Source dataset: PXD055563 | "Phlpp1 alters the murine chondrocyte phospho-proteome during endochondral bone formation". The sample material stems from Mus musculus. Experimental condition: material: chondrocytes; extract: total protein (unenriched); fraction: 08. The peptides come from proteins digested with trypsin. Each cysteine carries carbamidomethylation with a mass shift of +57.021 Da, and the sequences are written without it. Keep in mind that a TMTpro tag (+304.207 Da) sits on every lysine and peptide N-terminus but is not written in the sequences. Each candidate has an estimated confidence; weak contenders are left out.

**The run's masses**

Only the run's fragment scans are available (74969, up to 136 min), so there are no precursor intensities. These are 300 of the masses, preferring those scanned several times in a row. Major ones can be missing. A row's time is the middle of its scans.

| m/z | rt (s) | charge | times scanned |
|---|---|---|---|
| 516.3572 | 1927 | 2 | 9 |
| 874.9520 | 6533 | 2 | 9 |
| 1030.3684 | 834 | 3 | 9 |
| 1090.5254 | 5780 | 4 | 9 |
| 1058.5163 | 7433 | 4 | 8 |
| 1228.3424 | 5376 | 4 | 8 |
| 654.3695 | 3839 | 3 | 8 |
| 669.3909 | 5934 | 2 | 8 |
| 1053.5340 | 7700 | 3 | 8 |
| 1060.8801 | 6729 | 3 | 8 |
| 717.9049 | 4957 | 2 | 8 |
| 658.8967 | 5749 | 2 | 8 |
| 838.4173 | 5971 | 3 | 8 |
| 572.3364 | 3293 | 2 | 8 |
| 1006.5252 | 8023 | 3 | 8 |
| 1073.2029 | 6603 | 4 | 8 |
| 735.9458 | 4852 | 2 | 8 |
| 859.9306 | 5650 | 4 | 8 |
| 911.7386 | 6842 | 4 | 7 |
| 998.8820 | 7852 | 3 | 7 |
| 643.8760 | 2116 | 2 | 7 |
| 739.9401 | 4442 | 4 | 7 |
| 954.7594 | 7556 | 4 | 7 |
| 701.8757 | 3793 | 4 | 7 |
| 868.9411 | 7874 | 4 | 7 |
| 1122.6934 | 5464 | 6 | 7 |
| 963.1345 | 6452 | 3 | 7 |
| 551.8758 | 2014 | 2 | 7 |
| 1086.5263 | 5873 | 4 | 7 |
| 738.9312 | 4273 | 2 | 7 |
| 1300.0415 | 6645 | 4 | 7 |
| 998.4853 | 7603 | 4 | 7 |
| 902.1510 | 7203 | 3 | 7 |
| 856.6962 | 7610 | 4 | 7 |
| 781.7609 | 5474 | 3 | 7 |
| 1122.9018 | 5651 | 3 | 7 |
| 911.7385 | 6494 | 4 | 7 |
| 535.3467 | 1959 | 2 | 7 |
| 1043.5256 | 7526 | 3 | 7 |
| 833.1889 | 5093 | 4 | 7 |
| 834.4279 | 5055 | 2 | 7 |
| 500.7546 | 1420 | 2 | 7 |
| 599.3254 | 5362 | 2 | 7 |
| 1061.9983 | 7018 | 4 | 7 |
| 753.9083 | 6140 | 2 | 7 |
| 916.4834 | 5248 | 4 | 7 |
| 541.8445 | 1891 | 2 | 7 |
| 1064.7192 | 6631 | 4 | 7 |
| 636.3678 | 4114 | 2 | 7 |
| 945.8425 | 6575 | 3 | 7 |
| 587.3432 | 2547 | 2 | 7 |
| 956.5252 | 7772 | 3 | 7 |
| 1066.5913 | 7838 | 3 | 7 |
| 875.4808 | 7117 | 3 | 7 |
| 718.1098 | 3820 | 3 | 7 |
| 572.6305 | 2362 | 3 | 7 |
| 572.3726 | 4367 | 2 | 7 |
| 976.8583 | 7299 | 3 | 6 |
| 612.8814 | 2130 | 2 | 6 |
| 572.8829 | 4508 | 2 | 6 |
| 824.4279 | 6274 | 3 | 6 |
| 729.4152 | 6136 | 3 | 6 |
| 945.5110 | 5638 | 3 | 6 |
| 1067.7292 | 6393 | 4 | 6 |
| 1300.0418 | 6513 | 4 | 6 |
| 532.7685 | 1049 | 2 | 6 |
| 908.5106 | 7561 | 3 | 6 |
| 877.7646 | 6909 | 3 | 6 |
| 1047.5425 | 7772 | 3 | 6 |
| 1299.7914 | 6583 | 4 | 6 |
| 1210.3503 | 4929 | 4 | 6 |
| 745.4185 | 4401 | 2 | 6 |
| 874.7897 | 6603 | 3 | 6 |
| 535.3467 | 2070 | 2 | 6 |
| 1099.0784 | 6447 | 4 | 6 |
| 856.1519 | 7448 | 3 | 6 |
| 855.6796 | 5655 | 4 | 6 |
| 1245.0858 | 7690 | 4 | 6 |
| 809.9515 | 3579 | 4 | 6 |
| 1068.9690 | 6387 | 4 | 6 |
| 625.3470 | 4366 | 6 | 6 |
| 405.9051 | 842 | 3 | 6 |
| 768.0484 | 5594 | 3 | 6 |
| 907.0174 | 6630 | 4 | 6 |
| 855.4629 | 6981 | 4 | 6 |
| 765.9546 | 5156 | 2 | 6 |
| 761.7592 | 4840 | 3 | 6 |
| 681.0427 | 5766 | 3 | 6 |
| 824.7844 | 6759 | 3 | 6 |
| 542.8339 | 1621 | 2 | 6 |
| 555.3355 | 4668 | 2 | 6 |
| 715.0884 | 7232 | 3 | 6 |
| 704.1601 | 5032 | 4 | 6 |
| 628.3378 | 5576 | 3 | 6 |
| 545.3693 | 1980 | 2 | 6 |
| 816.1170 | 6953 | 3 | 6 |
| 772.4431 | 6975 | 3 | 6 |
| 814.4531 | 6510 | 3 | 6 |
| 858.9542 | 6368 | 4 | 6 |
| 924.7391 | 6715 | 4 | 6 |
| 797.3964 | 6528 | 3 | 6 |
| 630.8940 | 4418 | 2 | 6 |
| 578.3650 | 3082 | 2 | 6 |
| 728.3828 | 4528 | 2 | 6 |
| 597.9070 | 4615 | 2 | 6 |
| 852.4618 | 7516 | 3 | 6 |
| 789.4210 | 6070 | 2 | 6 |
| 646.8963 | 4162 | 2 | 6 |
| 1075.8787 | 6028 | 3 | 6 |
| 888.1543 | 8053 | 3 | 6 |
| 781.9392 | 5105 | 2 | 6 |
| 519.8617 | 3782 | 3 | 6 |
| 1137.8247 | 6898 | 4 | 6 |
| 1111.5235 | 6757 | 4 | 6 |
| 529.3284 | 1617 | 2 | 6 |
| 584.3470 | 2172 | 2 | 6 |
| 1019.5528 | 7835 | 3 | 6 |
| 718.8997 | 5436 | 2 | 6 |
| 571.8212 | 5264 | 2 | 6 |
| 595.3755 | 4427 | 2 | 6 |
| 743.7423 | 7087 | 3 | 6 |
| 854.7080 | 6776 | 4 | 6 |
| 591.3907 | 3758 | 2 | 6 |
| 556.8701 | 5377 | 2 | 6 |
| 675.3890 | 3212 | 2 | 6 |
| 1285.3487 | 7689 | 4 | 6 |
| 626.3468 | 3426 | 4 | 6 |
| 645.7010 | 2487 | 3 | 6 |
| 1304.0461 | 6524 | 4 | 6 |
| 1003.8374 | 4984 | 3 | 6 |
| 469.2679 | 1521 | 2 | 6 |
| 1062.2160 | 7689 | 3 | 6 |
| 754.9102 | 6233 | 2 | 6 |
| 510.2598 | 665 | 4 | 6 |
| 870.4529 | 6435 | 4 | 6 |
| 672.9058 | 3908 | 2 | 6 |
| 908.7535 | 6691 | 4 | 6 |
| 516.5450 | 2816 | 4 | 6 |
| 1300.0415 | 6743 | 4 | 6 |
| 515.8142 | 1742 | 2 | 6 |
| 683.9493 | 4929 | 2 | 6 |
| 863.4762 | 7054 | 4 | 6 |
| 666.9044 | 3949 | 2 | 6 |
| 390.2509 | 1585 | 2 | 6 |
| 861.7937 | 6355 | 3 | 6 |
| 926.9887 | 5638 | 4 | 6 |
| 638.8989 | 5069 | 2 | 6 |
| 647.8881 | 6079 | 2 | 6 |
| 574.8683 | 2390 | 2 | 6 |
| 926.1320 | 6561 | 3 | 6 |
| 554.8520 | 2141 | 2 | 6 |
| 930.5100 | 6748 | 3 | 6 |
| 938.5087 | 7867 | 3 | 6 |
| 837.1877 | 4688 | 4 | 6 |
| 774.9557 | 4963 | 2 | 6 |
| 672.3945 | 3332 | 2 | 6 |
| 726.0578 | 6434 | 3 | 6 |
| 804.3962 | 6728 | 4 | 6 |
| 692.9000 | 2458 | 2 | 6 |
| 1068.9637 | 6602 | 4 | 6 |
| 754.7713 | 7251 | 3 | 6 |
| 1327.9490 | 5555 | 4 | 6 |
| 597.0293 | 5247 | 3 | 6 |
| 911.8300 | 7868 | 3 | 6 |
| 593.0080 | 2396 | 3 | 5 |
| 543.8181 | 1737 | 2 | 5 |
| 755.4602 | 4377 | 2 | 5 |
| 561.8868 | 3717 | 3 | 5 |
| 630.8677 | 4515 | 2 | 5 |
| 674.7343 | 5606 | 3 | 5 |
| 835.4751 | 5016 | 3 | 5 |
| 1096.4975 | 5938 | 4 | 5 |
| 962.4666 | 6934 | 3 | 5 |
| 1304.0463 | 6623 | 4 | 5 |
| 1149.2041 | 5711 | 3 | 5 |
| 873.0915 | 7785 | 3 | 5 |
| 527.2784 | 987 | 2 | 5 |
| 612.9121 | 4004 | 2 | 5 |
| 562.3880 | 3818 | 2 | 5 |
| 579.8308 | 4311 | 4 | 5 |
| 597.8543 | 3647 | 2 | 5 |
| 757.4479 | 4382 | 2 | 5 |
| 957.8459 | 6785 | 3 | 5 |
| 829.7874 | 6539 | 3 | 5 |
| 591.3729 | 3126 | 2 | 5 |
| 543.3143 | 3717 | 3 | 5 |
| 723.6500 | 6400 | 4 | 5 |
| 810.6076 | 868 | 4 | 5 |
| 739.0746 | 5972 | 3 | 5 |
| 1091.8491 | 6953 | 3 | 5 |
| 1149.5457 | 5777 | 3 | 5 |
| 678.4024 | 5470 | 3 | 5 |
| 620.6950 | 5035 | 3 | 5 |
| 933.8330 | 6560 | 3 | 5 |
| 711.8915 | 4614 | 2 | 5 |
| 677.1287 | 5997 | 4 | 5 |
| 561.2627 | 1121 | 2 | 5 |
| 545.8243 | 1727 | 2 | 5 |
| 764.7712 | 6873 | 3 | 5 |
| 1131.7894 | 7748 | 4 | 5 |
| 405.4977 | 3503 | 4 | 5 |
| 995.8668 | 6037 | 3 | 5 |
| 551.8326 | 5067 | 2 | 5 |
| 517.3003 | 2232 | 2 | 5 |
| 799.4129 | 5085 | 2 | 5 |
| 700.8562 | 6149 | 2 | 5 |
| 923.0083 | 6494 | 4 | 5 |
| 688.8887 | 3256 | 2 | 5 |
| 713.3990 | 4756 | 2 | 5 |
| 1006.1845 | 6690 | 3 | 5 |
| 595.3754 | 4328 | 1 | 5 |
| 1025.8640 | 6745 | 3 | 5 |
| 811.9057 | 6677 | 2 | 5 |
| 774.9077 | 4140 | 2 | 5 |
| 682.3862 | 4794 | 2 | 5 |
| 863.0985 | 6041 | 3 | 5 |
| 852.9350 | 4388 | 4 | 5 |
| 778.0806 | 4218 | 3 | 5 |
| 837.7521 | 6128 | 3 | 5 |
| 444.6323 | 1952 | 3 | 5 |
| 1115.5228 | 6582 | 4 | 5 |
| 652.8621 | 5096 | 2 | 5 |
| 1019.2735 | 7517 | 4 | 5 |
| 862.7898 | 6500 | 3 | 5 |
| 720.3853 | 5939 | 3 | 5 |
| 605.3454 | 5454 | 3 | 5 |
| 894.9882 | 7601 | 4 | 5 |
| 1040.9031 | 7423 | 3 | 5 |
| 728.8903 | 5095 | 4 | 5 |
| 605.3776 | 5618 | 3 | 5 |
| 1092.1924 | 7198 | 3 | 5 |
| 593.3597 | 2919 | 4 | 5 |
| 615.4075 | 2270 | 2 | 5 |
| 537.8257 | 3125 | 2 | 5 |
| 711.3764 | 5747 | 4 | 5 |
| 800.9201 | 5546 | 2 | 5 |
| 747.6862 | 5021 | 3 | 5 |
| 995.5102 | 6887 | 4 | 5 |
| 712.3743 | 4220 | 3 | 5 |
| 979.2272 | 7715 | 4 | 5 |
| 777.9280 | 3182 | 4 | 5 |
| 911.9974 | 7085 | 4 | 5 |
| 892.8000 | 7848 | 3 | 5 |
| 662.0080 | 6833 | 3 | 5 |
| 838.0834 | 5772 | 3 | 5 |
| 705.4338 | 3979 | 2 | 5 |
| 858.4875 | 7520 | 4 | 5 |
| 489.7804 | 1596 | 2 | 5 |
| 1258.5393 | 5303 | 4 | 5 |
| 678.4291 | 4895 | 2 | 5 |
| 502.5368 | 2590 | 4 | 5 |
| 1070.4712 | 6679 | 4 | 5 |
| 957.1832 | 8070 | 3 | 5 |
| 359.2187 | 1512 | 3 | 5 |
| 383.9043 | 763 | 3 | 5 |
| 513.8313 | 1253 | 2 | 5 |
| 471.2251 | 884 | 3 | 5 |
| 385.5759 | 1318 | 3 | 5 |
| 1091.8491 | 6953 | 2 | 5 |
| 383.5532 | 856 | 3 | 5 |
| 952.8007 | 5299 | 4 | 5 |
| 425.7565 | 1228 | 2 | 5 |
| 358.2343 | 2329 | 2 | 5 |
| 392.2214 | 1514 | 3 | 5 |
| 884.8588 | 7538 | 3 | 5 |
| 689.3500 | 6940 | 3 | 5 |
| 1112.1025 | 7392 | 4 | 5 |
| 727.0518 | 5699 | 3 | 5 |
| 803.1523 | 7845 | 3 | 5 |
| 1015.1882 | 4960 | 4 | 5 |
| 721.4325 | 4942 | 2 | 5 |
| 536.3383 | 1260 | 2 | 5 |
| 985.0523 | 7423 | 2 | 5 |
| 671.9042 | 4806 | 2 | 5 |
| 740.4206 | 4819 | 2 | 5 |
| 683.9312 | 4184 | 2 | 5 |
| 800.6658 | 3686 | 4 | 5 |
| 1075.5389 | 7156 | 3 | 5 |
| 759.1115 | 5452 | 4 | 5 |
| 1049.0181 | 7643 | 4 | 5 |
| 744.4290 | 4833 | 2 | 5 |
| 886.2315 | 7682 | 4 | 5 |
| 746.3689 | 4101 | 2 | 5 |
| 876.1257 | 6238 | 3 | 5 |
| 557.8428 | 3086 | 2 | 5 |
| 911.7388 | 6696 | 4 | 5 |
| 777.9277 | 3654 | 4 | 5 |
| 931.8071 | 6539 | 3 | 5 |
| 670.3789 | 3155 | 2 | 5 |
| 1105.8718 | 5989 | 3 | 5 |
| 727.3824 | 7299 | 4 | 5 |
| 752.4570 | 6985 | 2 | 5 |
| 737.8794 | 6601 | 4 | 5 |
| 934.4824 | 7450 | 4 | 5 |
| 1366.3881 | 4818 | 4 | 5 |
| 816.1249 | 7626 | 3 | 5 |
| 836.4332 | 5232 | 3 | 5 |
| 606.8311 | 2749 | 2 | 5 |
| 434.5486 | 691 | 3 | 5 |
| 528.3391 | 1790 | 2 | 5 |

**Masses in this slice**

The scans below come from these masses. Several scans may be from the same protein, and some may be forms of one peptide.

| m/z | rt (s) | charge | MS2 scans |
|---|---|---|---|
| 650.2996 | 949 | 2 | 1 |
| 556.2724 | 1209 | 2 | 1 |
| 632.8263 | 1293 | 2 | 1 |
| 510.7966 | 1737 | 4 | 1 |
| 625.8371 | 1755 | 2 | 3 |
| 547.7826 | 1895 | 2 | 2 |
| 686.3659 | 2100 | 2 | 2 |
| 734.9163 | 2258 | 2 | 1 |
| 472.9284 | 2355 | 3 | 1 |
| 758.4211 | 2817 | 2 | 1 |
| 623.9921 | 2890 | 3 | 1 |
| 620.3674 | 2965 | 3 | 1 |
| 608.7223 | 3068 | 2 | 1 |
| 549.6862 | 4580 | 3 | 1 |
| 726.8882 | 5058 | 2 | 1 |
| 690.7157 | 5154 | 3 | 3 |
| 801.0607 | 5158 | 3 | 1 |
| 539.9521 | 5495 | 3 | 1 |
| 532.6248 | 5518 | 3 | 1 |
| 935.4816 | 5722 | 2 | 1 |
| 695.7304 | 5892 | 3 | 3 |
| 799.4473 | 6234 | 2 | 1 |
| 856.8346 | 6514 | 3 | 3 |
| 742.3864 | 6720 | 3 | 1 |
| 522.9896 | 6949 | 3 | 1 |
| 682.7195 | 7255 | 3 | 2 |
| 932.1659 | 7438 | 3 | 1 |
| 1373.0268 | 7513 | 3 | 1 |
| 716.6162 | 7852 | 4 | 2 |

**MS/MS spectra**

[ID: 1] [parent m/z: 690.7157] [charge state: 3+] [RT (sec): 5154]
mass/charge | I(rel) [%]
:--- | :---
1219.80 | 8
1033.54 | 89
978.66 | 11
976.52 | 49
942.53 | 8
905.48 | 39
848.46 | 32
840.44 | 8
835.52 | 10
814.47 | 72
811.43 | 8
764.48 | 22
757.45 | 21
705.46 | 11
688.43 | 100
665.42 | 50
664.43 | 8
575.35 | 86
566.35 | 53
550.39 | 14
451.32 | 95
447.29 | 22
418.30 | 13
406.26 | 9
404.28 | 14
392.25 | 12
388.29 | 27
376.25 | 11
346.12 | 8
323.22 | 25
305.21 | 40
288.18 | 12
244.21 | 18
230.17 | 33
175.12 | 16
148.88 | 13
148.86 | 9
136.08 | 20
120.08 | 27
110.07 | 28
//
Best hit: AAQLCGAGMAAVVDK, probability 0.99
Source protein: Hexokinase-2 (Hk2, O08528)
Matched peaks: b4 (688.43), y1 (451.32), b8 (1033.54), b3 (575.35), y2 (566.35), y3 (665.42), b7 (976.52), cleaved tag (305.21), b6 (905.48), b5 (848.46), y4 (764.48), b2 (447.29), b1 (376.25), y5 (835.52), int CGAG (346.12)

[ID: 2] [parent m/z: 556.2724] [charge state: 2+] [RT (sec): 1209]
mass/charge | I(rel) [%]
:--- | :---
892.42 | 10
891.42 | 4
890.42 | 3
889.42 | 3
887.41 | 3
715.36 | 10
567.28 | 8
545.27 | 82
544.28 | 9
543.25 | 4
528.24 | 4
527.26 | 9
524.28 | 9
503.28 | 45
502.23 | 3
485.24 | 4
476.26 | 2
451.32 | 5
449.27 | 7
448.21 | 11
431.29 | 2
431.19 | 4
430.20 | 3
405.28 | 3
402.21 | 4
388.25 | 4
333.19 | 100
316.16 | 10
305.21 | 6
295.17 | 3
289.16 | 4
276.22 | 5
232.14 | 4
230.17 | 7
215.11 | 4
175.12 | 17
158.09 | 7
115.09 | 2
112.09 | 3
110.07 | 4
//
Best hit: M(+15.99)DPN(+0.98)TGR, probability 0.99
Source protein: Heterogeneous nuclear ribonucleoprotein A/B (Hnrnpab, Q99020)
Matched peaks: y3 (333.19), y5 (545.27), b2-CH4SO (503.28), y1 (175.12), y4 (448.21), b4-CH4SO (715.36), y3-NH3 (316.16), prec-CH4SO^2+ (524.28), y5-H2O (527.26), b2 (567.28), y1-NH3 (158.09), cleaved tag (305.21), y2 (232.14), y4-NH3 (431.19), y2-NH3 (215.11), y5-NH3 (528.24), y4-H2O (430.20), Imm-R-NH3 (112.09)

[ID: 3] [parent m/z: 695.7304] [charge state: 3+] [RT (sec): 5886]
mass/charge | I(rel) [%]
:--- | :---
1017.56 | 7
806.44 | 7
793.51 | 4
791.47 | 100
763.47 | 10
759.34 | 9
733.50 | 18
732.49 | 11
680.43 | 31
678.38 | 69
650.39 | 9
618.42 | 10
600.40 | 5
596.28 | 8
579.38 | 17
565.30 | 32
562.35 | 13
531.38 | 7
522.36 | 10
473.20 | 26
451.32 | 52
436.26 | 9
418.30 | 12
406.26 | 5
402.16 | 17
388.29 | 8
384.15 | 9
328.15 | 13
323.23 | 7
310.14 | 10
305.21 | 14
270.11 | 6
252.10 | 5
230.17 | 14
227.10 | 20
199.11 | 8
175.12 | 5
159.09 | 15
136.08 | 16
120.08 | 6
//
Best hit: MELLPETSSLTQK, probability 0.99
Source protein: Cilia- and flagella-associated protein 36 (Cfap36, Q8C6E0)
Matched peaks: b4 (791.47), b3 (678.38), y1 (451.32), b2 (565.30), y3 (680.43), int PE (227.10), y2 (579.38), cleaved tag (305.21), int PET (328.15), y2-NH3 (562.35), a4 (763.47), int PET-H2O (310.14), a3 (650.39), b1 (436.26), int PE-CO (199.11), b6 (1017.56), y4 (793.51)

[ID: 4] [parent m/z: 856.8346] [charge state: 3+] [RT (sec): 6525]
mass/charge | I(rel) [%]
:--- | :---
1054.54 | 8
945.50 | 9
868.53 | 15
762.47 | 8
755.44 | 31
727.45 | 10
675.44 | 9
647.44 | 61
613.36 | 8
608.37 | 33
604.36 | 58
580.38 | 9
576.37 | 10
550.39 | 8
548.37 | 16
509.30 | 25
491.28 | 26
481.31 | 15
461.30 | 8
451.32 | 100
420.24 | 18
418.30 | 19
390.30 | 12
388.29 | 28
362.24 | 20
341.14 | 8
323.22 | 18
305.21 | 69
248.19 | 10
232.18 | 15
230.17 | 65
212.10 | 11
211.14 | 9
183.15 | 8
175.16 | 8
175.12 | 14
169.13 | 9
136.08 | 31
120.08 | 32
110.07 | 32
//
Best hit: GFVFITFKEEDPVK, probability 0.99
Source protein: Heterogeneous nuclear ribonucleoprotein A/B (Hnrnpab, Q99020)
Matched peaks: y1 (451.32), cleaved tag (305.21), y3 (647.44), b3 (608.37), Imm-F (120.08), b4 (755.44), b2 (509.30), b1 (362.24), a2 (481.31), b5 (868.53), a4 (727.45), a3 (580.38), y2 (550.39), y4 (762.47)

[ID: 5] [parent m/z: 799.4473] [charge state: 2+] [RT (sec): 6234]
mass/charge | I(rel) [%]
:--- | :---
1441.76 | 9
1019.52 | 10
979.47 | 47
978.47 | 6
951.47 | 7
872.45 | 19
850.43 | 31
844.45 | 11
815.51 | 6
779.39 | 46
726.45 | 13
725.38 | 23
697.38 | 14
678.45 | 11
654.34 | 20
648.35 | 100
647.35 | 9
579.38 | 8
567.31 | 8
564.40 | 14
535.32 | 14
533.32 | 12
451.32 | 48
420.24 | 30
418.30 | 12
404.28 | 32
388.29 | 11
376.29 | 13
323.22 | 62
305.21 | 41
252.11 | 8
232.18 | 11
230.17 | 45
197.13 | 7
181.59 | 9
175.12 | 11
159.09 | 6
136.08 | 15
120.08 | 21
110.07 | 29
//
Best hit: DFSAFFQK, probability 0.99
Source protein: Mitochondrial proton/calcium exchanger protein (Letm1, Q9Z2I0)
Matched peaks: y1 (451.32), cleaved tag (305.21), b1 (420.24), b4 (725.38), Imm-F (120.08), b3 (654.34), b5 (872.45), a4 (697.38), y3 (726.45), a5 (844.45), b6 (1019.52), y2 (579.38), b2 (567.31)

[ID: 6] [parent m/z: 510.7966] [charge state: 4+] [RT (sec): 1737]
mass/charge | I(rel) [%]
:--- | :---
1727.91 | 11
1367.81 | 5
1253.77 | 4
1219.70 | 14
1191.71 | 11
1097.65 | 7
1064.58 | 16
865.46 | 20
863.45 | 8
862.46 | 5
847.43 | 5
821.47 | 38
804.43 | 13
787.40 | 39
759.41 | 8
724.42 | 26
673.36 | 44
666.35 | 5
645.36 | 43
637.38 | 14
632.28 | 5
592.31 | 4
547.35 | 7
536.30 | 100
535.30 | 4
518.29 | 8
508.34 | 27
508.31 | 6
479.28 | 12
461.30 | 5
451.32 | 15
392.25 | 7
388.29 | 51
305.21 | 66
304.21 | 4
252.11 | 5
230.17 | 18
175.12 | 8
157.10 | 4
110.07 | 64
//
Best hit: SSGHNKPSEGK, probability 0.99
Source protein: SPATS2-like protein (Spats2l, Q91WJ7)
Matched peaks: b3 (536.30), cleaved tag (305.21), Imm-H (110.07), b4 (673.36), a4 (645.36), b5 (787.40), y5 (821.47), y2 (508.34), y4 (724.42), y1 (451.32), b6 (1219.70), y3 (637.38), b2 (479.28), a6 (1191.71), b3-H2O (518.29), a5 (759.41), int NK (547.35), b1 (392.25), a3 (508.31), y7 (1367.81), int HN (252.11), y6 (1253.77)

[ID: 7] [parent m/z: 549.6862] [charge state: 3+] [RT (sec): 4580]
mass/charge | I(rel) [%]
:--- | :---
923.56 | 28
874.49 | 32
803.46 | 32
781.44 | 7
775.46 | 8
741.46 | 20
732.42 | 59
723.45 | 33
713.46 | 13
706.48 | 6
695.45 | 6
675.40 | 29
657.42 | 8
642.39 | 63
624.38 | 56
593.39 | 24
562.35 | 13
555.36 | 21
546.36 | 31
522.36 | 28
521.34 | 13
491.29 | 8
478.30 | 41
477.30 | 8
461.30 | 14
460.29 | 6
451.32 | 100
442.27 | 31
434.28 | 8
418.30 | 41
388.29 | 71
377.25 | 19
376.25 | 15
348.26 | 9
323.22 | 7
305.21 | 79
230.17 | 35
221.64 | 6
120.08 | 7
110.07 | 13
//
Best hit: HLSVVTLAAK, probability 0.99
Source protein: COP9 signalosome complex subunit 7a (Cops7a, Q9CZ04)
Matched peaks: y1 (451.32), cleaved tag (305.21), b3 (642.39), b3-H2O (624.38), b4-H2O (723.45), b1 (442.27), b6-H2O (923.56), y2 (522.36), y3 (593.39), b2 (555.36), b4 (741.46), a4 (713.46), Imm-H (110.07), y4 (706.48), b1^2+ (221.64)

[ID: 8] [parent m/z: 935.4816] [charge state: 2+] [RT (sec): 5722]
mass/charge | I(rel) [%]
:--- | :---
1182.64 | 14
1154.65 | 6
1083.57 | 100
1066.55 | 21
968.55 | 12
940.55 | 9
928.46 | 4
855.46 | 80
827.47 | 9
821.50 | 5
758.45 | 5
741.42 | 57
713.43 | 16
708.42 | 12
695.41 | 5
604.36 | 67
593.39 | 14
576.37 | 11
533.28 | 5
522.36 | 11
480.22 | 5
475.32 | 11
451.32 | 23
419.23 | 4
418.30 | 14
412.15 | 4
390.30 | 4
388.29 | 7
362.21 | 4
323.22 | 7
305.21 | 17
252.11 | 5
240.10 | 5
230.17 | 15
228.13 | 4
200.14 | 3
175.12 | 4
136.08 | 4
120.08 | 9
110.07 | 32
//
Best hit: none found

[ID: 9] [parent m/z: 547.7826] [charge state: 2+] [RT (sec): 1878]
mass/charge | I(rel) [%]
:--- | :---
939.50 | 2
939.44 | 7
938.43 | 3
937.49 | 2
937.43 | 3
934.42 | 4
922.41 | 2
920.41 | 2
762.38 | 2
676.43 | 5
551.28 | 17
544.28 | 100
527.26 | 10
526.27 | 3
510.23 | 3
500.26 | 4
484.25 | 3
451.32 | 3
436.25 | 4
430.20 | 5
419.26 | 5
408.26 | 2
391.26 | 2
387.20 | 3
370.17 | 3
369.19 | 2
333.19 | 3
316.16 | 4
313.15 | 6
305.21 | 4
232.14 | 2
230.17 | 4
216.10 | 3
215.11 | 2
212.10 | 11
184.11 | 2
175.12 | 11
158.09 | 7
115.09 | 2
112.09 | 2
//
Relative to scan 2, the neutral mass is about 16.98 Da lighter. Shared peaks include scan 2's y1, y2 and y3.
Best hit: MDPNTGR, probability 0.99
Source protein: Heterogeneous nuclear ribonucleoprotein A/B (Hnrnpab, Q99020)
Matched peaks: y5 (544.28), b2 (551.28), int PN (212.10), y1 (175.12), y5-NH3 (527.26), y1-NH3 (158.09), int PNT (313.15), y4-NH3 (430.20), cleaved tag (305.21), y3-NH3 (316.16), b1 (436.25), y3 (333.19), y5-H2O (526.27), int PNTG (370.17), int NT (216.10), y2-NH3 (215.11), y2 (232.14), Imm-R-NH3 (112.09), int PN-CO (184.11), a1 (408.26), b4 (762.38)

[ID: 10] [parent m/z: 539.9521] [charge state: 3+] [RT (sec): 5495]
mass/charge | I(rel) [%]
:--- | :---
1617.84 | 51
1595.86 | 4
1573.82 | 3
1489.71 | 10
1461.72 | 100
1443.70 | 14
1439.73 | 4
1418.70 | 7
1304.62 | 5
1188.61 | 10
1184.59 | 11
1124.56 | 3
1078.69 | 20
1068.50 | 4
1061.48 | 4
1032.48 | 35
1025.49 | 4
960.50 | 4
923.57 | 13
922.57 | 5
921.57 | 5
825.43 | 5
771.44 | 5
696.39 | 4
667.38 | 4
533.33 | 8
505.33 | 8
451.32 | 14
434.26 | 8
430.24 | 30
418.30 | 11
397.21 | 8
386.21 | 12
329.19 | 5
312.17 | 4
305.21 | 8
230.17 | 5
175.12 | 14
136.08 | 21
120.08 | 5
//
Best hit: EVYELLDTPGR with a sodium ion in place of a proton (+21.982 Da); the site is not settled, probability 0.90
Source protein: Bifunctional phosphoribosylaminoimidazole carboxylase/phosphoribosylaminoimidazole succinocarboxamide synthetase (Paics, Q9DCL9)
Matched peaks: prec (1617.84), y4 (430.24), Imm-Y (136.08), y1 (175.12), y10 (1184.59), b7 (1188.61), b1 (434.26), a2 (505.33), cleaved tag (305.21), b2 (533.33), y3 (329.19), y7 (771.44), b3 (696.39), y3-NH3 (312.17), b5 (960.50), y9-NH3 (1068.50)

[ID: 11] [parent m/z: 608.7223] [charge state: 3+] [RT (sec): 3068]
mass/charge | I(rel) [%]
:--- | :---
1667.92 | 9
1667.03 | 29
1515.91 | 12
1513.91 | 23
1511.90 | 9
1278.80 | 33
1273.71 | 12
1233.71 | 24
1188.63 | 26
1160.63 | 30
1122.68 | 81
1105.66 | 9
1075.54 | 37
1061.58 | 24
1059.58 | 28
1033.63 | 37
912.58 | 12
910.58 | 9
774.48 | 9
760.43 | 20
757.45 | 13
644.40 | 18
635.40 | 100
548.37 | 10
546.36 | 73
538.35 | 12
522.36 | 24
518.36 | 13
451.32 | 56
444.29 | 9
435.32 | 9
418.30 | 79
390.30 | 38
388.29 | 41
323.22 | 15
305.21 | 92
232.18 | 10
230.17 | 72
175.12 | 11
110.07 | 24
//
Best hit: LQPNKPSK, probability 0.99
Source protein: Protein SDA1 homolog (Sdad1, Q80UZ2)
Matched peaks: y3 (635.40), cleaved tag (305.21), b1 (418.30), b2 (546.36), y1 (451.32), a1 (390.30), y6 (1278.80), int PNK (644.40), a2 (518.36), b4 (757.45), y2 (538.35), prec^2+ (912.58)

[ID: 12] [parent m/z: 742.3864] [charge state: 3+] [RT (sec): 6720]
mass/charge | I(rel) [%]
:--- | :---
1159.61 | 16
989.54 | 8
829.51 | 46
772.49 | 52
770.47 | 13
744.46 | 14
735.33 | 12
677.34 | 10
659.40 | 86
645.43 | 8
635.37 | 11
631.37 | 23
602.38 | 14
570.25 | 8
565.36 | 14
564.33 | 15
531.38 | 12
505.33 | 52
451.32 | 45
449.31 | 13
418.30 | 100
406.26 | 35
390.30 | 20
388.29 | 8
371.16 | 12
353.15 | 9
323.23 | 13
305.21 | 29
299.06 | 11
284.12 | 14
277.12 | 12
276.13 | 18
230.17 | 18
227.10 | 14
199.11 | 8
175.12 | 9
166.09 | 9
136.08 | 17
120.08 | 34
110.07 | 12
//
Best hit: LPSGIGCSTILSPEGSAQF, probability 0.90
Source protein: Bifunctional phosphoribosylaminoimidazole carboxylase/phosphoribosylaminoimidazole succinocarboxamide synthetase (Paics, Q9DCL9)
Matched peaks: b1 (418.30), b4 (659.40), b5 (772.49), b6 (829.51), Imm-F (120.08), cleaved tag (305.21), a1 (390.30), y2-H2O (276.13), b9-H2O (1159.61), int PEG (284.12), int PE (227.10), b3 (602.38), y7 (735.33), y2-NH3 (277.12), int SPEG (371.16), y1 (166.09), int PEGSAQ (570.25), int PE-CO (199.11), b7 (989.54)

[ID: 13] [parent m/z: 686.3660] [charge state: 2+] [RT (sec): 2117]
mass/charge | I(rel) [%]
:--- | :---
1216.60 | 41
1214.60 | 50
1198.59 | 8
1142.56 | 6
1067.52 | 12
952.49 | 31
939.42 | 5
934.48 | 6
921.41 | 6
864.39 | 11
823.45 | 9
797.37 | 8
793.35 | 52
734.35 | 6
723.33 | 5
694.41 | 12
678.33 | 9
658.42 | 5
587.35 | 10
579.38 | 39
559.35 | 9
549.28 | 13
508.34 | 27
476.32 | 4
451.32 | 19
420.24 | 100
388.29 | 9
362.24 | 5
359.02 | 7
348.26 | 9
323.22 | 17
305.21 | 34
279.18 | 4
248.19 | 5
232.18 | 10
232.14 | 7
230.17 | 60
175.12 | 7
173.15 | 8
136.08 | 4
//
Best hit: N(+0.98)EEDAGK, probability 0.99
Source protein: Heterogeneous nuclear ribonucleoprotein A/B (Hnrnpab, Q99020)
Matched peaks: b1 (420.24), b4 (793.35), y3 (579.38), cleaved tag (305.21), y6 (952.49), y2 (508.34), y1 (451.32), b2 (549.28), y4 (694.41), b5 (864.39), y5 (823.45), b3 (678.33), b6 (921.41), y6-H2O (934.48)

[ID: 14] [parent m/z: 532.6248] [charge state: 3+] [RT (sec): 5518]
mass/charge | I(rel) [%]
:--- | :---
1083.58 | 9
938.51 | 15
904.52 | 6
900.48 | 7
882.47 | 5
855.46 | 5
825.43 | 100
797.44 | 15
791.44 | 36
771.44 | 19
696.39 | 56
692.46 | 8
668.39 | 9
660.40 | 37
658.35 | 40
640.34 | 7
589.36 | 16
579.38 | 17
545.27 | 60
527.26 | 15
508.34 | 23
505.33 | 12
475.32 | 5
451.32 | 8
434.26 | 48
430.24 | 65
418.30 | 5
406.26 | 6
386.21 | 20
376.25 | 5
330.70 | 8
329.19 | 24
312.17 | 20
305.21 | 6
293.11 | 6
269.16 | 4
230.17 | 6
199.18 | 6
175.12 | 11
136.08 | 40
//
Relative to scan 10, the neutral mass is about 21.98 Da lighter. Recurring here: that scan's b1, b3, y1, y3, y4 and y7. Shifted by that mass: that scan's b5 to 938.51.
Best hit: EVYELLDTPGR, probability 0.99
Source protein: Bifunctional phosphoribosylaminoimidazole carboxylase/phosphoribosylaminoimidazole succinocarboxamide synthetase (Paics, Q9DCL9)
Matched peaks: b4 (825.43), y4 (430.24), y5 (545.27), b3 (696.39), b1 (434.26), y6 (658.35), Imm-Y (136.08), y3 (329.19), y3-NH3 (312.17), y7 (771.44), b5 (938.51), y5-H2O (527.26), a4 (797.44), a2 (505.33), y1 (175.12), a3 (668.39), y6-H2O (640.34), y8 (900.48), int YE (293.11), a1 (406.26), cleaved tag (305.21), y8-H2O (882.47)

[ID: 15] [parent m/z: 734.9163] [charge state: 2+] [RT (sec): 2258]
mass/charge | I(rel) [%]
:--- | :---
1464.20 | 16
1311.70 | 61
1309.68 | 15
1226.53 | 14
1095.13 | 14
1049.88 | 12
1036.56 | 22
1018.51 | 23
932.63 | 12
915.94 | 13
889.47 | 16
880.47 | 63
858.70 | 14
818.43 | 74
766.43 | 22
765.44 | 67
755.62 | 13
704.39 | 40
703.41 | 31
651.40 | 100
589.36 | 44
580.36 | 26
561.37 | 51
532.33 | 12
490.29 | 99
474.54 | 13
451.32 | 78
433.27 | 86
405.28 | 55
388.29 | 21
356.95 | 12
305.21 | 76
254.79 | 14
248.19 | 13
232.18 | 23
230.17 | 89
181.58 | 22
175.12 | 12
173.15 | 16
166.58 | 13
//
Best hit: QGVNN(+0.98)AEK, probability 0.60 or QGVN(+0.98)NAEK, probability 0.40
Source protein: Glutaminase kidney isoform, mitochondrial (Gls, D3Z7P3)
Matched peaks (best match): y3 (651.40), b2 (490.29), b1 (433.27), y1 (451.32), cleaved tag (305.21), b5 (818.43), y5 (880.47), a1 (405.28), a3 (561.37), b3 (589.36), b4 (703.41), y2 (580.36), b7 (1018.51), y7 (1036.56), y4 (766.43), b6 (889.47)

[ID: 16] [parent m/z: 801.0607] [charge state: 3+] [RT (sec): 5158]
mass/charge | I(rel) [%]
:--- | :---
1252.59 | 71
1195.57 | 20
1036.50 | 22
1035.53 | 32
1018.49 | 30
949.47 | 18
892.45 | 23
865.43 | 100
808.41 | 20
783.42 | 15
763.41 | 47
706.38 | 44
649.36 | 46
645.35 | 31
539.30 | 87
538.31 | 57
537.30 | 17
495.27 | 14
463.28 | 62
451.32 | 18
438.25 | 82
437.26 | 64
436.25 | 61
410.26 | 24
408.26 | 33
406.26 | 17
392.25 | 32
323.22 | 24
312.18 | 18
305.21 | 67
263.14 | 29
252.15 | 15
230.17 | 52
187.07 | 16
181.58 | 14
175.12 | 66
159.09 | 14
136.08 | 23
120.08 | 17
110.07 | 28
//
Best hit: SAWGGEGSLGCGIGYGYLHR, probability 0.99
Source protein: Golgi reassembly-stacking protein 2 (Gorasp2, Q99JX3)
Matched peaks: y7 (865.43), y11 (1252.59), cleaved tag (305.21), y1 (175.12), b2 (463.28), b5 (763.41), b3 (649.36), b4 (706.38), b1 (392.25), y9 (1035.53), y5 (645.35), b8-H2O (1018.49), Imm-H (110.07), b6 (892.45), Imm-Y (136.08), b8 (1036.50), y10 (1195.57), y6 (808.41), b7 (949.47), y2 (312.18), int GE (187.07), Imm-W (159.09)

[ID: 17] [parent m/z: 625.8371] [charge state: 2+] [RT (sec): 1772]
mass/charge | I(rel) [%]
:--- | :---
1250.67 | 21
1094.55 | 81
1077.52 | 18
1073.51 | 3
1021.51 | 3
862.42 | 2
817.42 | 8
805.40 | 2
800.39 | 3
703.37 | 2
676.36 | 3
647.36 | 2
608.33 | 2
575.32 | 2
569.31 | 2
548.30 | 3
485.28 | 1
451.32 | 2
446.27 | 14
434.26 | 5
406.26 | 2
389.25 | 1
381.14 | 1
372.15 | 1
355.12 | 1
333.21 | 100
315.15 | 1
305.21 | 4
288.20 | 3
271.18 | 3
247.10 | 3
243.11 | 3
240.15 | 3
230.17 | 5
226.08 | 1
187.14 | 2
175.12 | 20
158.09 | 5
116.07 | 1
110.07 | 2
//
Best hit: ENQEGTLR, probability 0.99
Source protein: LIM domain kinase 2 (Limk2, O54785)
Matched peaks: prec (1250.67), y1 (175.12), y4 (446.27), y7 (817.42), b1 (434.26), y1-NH3 (158.09), cleaved tag (305.21), y7-NH3 (800.39), y2-NH3 (271.18), b3 (676.36), b2 (548.30), y2 (288.20), b4 (805.40), a1 (406.26), y5 (575.32), b5 (862.42), y6 (703.37), int NQE (372.15), y3 (389.25)

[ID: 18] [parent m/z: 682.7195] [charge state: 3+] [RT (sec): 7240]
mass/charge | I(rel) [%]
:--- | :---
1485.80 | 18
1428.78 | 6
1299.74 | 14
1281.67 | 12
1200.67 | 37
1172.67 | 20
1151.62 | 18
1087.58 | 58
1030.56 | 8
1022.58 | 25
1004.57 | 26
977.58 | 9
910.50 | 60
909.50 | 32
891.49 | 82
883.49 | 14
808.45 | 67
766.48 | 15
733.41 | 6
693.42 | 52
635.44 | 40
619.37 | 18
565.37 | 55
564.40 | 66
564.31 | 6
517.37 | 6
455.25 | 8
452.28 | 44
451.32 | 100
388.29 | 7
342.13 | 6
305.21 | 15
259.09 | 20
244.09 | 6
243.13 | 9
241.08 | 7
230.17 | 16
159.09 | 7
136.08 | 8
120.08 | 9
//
Best hit: FLQDTIEEMALK, probability 0.99
Source protein: Mitochondrial proton/calcium exchanger protein (Letm1, Q9Z2I0)
Matched peaks: y1 (451.32), b5-H2O (891.49), b4 (808.45), y2 (564.40), b2 (565.37), b3 (693.42), b1 (452.28), y3 (635.44), b5 (909.50), b6-H2O (1004.57), b6 (1022.58), int EE (259.09), b7 (1151.62), cleaved tag (305.21), y4 (766.48), int IE (243.13), Imm-F (120.08), int EE-H2O (241.08), int QD (244.09)

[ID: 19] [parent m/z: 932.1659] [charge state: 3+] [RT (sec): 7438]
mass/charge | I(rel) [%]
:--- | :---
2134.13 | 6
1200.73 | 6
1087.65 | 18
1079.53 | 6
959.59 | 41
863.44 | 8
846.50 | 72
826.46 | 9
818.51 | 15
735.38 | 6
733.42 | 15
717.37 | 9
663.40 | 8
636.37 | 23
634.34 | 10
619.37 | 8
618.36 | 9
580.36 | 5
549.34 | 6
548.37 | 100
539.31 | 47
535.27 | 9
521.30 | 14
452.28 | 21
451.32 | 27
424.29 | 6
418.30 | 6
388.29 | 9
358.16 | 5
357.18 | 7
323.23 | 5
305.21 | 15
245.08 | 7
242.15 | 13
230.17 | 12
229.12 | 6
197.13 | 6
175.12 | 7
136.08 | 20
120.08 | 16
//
Best hit: FSPPILQLDEVDFYYDPK, probability 0.99
Source protein: ATP-binding cassette sub-family F member 3 (Abcf3, Q8K268)
Matched peaks: y2 (548.37), b5 (846.50), b2 (539.31), b6 (959.59), y1 (451.32), b3 (636.37), b1 (452.28), Imm-Y (136.08), b7 (1087.65), Imm-F (120.08), b4 (733.42), a5 (818.51), cleaved tag (305.21), b2-H2O (521.30), int LQ (242.15), b3-H2O (618.36), y4 (826.46), y3 (663.40), int QLD (357.18), int DE (245.08), int PPILQ (549.34), b8 (1200.73), a1 (424.29), int LD (229.12), int LDE (358.16)

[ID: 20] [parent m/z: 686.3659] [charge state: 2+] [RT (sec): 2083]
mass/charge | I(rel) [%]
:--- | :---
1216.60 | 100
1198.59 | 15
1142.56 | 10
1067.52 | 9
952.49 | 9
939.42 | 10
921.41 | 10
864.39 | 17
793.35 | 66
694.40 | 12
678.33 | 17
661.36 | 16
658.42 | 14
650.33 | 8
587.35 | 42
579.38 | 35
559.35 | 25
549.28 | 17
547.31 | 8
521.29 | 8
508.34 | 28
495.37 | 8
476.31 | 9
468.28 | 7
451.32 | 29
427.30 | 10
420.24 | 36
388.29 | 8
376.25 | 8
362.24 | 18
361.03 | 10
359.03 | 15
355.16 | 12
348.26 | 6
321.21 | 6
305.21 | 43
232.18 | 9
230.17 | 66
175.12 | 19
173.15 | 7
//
Same precursor as scan 13. Shared peaks include scan 13's b4, b5, b6, y1, y2, y3, y4 and y6.
Best hit: N(+0.98)EEDAGK, probability 0.99
Source protein: Heterogeneous nuclear ribonucleoprotein A/B (Hnrnpab, Q99020)
Matched peaks: b4 (793.35), cleaved tag (305.21), b1 (420.24), y3 (579.38), y1 (451.32), y2 (508.34), b2 (549.28), b3 (678.33), b5 (864.39), y4 (694.40), b6 (921.41), y6 (952.49), a2 (521.29), a3 (650.33)

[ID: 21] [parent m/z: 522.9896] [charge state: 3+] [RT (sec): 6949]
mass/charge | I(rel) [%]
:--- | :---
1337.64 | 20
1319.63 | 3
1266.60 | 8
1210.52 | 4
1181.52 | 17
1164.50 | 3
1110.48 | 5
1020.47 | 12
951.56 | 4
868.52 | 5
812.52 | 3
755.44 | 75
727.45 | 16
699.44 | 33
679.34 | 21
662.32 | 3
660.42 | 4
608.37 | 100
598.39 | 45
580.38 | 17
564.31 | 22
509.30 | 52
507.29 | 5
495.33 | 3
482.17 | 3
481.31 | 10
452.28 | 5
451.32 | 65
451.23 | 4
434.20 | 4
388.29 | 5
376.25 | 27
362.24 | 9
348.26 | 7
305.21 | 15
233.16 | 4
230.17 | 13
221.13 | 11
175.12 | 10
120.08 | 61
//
Compared with scan 4, this peptide measures about 1001.54 Da lighter. Recurring here: that scan's b1, b2, b3, b4, b5 and y1.
Best hit: GFVFITFK, probability 0.99
Source protein: Heterogeneous nuclear ribonucleoprotein A/B (Hnrnpab, Q99020)
Matched peaks: b3 (608.37), b4 (755.44), y1 (451.32), Imm-F (120.08), b2 (509.30), y2 (598.39), y3 (699.44), a3 (580.38), a4 (727.45), cleaved tag (305.21), a2 (481.31), b1 (362.24), b5 (868.52), int FVFI (507.29), b6-H2O (951.56), y4 (812.52)

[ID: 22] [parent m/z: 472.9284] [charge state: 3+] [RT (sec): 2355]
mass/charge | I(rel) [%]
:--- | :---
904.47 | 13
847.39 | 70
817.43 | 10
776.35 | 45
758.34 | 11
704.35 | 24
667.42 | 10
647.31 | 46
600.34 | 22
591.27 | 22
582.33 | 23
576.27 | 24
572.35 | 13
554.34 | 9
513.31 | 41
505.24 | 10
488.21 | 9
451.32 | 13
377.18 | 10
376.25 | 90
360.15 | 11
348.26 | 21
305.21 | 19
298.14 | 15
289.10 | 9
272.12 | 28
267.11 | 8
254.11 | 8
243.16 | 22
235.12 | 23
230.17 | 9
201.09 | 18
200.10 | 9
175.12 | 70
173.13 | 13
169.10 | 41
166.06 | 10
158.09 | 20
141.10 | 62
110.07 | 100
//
Best hit: AHSLLCQQR, probability 0.99
Source protein: 7-methylguanosine phosphate-specific 5'-nucleotidase (Nt5c3b, Q3UFY7)
Matched peaks: Imm-H (110.07), b1 (376.25), y1 (175.12), b2 (513.31), y5 (704.35), b3-H2O (582.33), y4 (591.27), b3 (600.34), a1 (348.26), y1-NH3 (158.09), cleaved tag (305.21), y7 (904.47), a3 (572.35), y6 (817.43), int CQ (289.10)

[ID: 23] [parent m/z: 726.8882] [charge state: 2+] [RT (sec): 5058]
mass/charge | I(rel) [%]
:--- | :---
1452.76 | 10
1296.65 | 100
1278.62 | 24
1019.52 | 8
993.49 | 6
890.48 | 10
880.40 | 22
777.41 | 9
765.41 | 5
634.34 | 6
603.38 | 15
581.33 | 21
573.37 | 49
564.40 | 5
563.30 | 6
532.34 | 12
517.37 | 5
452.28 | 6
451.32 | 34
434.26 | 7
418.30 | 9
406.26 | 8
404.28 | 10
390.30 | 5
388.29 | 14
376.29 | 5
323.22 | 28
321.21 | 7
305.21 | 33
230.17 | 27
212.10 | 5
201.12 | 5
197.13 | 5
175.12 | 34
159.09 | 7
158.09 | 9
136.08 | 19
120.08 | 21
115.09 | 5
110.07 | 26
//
Best hit: EEAMDILTAR, probability 0.99
Source protein: SPATS2-like protein (Spats2l, Q91WJ7)
Matched peaks: y5 (573.37), y1 (175.12), cleaved tag (305.21), b5 (880.40), y8 (890.48), prec (1452.76), y1-NH3 (158.09), a1 (406.26), y9 (1019.52), b1 (434.26), b2 (563.30), b3 (634.34), b6 (993.49)

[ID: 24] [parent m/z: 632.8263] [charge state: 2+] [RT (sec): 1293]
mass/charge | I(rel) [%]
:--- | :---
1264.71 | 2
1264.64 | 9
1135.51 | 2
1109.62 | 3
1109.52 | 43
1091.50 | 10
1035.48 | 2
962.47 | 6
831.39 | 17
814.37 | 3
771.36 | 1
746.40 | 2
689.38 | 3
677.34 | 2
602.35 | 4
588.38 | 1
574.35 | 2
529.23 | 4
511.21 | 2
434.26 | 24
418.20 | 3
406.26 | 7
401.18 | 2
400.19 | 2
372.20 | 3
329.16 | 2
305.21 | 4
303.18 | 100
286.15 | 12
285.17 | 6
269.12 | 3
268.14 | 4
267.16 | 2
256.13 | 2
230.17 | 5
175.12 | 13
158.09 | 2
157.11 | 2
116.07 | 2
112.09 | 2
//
Best hit: EPASGTN(+0.98)QR, probability 0.99
Source protein: COP9 signalosome complex subunit 7a (Cops7a, Q9CZ04)
Matched peaks: y2 (303.18), b1 (434.26), y8 (831.39), y1 (175.12), y2-NH3 (286.15), prec (1264.64), a1 (406.26), y2-H2O (285.17), b7 (962.47), b3 (602.35), int PASGTN(+0.98) (529.23), cleaved tag (305.21), y3 (418.20), b4 (689.38), y8-NH3 (814.37), y1-NH3 (158.09), y3-H2O (400.19), a3 (574.35), y1-H2O (157.11), b5 (746.40), y3-NH3 (401.18), Imm-R-NH3 (112.09), int PAS (256.13)

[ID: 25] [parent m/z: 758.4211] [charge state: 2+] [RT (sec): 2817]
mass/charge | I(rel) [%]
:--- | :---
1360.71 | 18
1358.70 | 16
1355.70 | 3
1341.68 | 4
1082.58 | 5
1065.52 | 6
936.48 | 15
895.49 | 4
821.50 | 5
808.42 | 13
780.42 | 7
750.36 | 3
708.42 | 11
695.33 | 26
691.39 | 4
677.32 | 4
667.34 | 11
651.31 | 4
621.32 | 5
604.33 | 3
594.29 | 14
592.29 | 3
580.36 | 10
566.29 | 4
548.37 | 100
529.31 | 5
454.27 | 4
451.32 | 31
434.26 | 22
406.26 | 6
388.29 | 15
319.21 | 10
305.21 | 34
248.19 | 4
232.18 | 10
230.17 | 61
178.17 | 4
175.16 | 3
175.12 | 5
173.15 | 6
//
Best hit: ECTIQEK, probability 0.99
Source protein: PHD finger-like domain-containing protein 5A (Phf5a, P83870)
Matched peaks: cleaved tag (305.21), y1 (451.32), b3 (695.33), b1 (434.26), b5 (936.48), b2 (594.29), b4 (808.42), a3 (667.34), y3 (708.42), y2 (580.36), a4 (780.42), b6 (1065.52), a1 (406.26), y4 (821.50), y6 (1082.58), y3-NH3 (691.39), a2 (566.29), b3-H2O (677.32)

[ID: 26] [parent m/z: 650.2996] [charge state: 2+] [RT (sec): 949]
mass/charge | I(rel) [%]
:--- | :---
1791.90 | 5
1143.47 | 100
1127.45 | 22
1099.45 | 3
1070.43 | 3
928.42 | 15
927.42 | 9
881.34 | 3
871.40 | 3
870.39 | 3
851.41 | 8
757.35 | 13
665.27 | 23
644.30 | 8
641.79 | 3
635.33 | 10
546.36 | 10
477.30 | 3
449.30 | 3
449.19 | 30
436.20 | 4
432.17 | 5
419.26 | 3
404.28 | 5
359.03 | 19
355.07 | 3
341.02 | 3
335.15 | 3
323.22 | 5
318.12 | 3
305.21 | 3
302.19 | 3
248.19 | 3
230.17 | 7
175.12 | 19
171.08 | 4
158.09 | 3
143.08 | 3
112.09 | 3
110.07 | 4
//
Best hit: NTDTDNCR, probability 0.99
Source protein: Golgi reassembly-stacking protein 2 (Gorasp2, Q99JX3)
Matched peaks: y3 (449.19), y5 (665.27), y1 (175.12), b3 (635.33), b5 (851.41), y3-NH3 (432.17), y2-NH3 (318.12), b1 (419.26), y7 (881.34), y2 (335.15), prec-NH3^2+ (641.79), y1-NH3 (158.09), Imm-R-NH3 (112.09), cleaved tag (305.21)

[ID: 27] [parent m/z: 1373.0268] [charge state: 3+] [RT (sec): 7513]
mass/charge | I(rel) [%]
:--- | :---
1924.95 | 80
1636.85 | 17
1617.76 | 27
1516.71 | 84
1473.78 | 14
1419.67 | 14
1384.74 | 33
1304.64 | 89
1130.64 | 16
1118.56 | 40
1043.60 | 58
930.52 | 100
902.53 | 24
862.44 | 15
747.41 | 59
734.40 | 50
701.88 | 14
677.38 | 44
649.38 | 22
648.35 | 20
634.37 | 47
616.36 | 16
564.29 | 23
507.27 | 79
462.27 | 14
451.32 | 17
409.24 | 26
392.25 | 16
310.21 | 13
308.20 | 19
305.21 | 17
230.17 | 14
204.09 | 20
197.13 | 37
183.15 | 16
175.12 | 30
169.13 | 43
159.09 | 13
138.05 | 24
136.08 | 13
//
Best hit: SN(+0.98)GLGPVLSGNTAYPVISCPPITPDWGAQDVWSSLR, probability 0.99
Source protein: Bifunctional phosphoribosylaminoimidazole carboxylase/phosphoribosylaminoimidazole succinocarboxamide synthetase (Paics, Q9DCL9)
Matched peaks: b7 (930.52), y11 (1304.64), y13 (1516.71), y17 (1924.95), b2 (507.27), y6 (747.41), b8 (1043.60), b5 (734.40), b4 (677.38), int PV-CO (169.13), y10 (1118.56), int PV (197.13), b12-H2O (1384.74), y1 (175.12), y14 (1617.76), int PPIT (409.24), a7 (902.53), b3 (564.29), a4 (649.38), y5 (648.35), int PPI (308.20), cleaved tag (305.21), b14 (1636.85), b9 (1130.64), b1 (392.25), y7 (862.44), y12 (1419.67), y4 (462.27), b13 (1473.78), Imm-W (159.09), int PVL (310.21), Imm-Y (136.08)

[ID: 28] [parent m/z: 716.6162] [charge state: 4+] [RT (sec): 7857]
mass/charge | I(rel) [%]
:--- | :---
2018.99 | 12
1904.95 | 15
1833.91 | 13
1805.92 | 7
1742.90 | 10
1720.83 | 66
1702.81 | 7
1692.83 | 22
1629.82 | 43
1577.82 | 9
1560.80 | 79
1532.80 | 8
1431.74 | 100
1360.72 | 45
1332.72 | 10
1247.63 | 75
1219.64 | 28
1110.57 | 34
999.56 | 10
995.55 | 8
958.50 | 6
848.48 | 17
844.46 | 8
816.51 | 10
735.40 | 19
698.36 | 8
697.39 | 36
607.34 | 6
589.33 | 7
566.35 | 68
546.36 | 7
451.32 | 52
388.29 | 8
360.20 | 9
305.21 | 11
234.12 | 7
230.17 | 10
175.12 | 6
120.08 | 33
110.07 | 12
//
Best hit: GSGTQLFDHIAECLANFMDK via the M+1 peak, probability 0.99
Source protein: Hexokinase-2 (Hk2, O08528)
Matched peaks: b12 (1560.80), b9 (1247.63), y2 (566.35), b13 (1720.83), y1 (451.32), b10 (1360.72), y3 (697.39), b8 (1110.57), Imm-F (120.08), a9 (1219.64), a13 (1692.83), b5 (735.40), b6 (848.48), b15 (1904.95), b14 (1833.91), b16 (2018.99), Imm-H (110.07), cleaved tag (305.21), a10 (1332.72), b7 (995.55), y4 (844.46), a12 (1532.80), a14 (1805.92), b13-H2O (1702.81), b4-H2O (589.33), b4 (607.34), y5 (958.50)

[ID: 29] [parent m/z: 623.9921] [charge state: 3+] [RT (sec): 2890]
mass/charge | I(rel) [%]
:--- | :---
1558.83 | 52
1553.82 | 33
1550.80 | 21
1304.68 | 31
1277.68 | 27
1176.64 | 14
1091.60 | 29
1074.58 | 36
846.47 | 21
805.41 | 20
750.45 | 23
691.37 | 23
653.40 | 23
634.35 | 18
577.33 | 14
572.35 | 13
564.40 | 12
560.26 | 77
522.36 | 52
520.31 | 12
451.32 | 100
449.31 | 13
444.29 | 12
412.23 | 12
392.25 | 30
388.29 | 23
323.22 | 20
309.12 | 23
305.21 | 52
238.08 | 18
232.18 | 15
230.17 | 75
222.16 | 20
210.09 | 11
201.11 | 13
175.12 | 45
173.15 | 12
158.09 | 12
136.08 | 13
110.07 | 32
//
Best hit: SQGGGNEADPMAK, probability 0.99
Source protein: SPATS2-like protein (Spats2l, Q91WJ7)
Matched peaks: y1 (451.32), y2 (522.36), cleaved tag (305.21), b1 (392.25), b5 (691.37), y4 (750.45), y3 (653.40), b6 (805.41), b4 (634.35), b3 (577.33), b2 (520.31)

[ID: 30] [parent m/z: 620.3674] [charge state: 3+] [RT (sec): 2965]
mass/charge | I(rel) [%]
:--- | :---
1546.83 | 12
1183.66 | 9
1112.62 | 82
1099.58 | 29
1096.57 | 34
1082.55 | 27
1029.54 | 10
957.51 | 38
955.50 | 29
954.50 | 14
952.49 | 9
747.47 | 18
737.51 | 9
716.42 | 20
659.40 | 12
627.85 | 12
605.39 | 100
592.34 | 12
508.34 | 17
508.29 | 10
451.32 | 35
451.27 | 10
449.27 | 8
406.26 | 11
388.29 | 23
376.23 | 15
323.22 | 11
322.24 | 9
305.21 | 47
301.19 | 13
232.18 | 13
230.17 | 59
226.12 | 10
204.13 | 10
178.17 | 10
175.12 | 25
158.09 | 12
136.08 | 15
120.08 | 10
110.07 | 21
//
Best hit: KEMDAAPGK, probability 0.99
Source protein: Protein SDA1 homolog (Sdad1, Q80UZ2)
Matched peaks: y3 (605.39), b4 (1112.62), cleaved tag (305.21), y1 (451.32), y5 (747.47), y2 (508.34), b5^2+ (592.34), y4-NH3 (659.40), b6^2+ (627.85), int APG (226.12), b1 (737.51), b5 (1183.66)

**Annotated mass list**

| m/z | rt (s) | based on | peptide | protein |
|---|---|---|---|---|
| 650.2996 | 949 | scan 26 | NTDTDNCR | Gorasp2 |
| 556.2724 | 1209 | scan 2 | M(+15.99)DPN(+0.98)TGR | Hnrnpab |
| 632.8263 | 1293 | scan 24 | EPASGTN(+0.98)QR | Cops7a |
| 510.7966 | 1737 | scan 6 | SSGHNKPSEGK | Spats2l |
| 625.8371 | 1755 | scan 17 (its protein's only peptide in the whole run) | ENQEGTLR | Limk2 (rests on one peptide) |
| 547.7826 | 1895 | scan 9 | MDPNTGR | Hnrnpab |
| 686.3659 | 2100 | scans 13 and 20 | N(+0.98)EEDAGK | Hnrnpab |
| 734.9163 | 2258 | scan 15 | QGVNN(+0.98)AEK (site uncertain) | Gls |
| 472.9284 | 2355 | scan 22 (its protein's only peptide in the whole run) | AHSLLCQQR | Nt5c3b (rests on one peptide) |
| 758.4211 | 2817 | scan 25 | ECTIQEK | Phf5a |
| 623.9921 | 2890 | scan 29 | SQGGGNEADPMAK | Spats2l |
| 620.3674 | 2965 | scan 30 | KEMDAAPGK | Sdad1 |
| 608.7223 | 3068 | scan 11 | LQPNKPSK | Sdad1 |
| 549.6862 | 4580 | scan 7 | HLSVVTLAAK | Cops7a |
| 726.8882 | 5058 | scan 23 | EEAMDILTAR | Spats2l |
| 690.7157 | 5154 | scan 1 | AAQLCGAGMAAVVDK | Hk2 |
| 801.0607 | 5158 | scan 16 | SAWGGEGSLGCGIGYGYLHR | Gorasp2 |
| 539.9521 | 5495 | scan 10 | EVYELLDTPGR and a sodium ion in place of a proton (+21.982 Da), position not fixed by the fragments | Paics |
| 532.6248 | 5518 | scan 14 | EVYELLDTPGR | Paics |
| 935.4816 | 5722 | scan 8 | unassigned | - |
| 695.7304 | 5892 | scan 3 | MELLPETSSLTQK | Cfap36 |
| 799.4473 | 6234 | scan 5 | DFSAFFQK | Letm1 |
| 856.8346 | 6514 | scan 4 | GFVFITFKEEDPVK | Hnrnpab |
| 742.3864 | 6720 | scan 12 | LPSGIGCSTILSPEGSAQF | Paics |
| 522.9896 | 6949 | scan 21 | GFVFITFK | Hnrnpab |
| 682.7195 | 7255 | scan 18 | FLQDTIEEMALK | Letm1 |
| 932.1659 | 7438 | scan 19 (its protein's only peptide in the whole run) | FSPPILQLDEVDFYYDPK | Abcf3 (rests on one peptide) |
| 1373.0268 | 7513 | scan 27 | SN(+0.98)GLGPVLSGNTAYPVISCPPITPDWGAQDVWSSLR | Paics |
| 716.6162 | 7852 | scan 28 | GSGTQLFDHIAECLANFMDK via the M+1 peak | Hk2 |

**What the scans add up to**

- Scans 1 and 28: 2 peptides of Hexokinase-2 (Hk2, O08528). These scans cover residues 121-140 and 830-844 of its 917 residues.
- Scans 2, 4, 9, 13, 20 and 21: 4 peptides of Heterogeneous nuclear ribonucleoprotein A/B (Hnrnpab, Q99020). These scans cover residues 70-76, 108-114 and 201-214 of its 285 residues.
- Scans 5 and 18: 2 peptides of Mitochondrial proton/calcium exchanger protein (Letm1, Q9Z2I0). These scans cover residues 262-273 and 284-291 of its 738 residues.
- Scans 6, 23 and 29: 3 peptides of SPATS2-like protein (Spats2l, Q91WJ7). These scans cover residues 280-289, 391-401 and 452-464 of its 558 residues.
- Scans 7 and 24: 2 peptides of COP9 signalosome complex subunit 7a (Cops7a, Q9CZ04). These scans cover residues 98-107 and 244-252 of its 275 residues.
- Scans 10, 12, 14 and 27: 3 peptides of Bifunctional phosphoribosylaminoimidazole carboxylase/phosphoribosylaminoimidazole succinocarboxamide synthetase (Paics, Q9DCL9). These scans cover residues 20-30 and 332-386 of its 425 residues.
- Scans 11 and 30: 2 peptides of Protein SDA1 homolog (Sdad1, Q80UZ2). These scans cover residues 47-54 and 566-574 of its 687 residues.
- Scans 16 and 26: 2 peptides of Golgi reassembly-stacking protein 2 (Gorasp2, Q99JX3). These scans cover residues 167-174 and 182-201 of its 451 residues.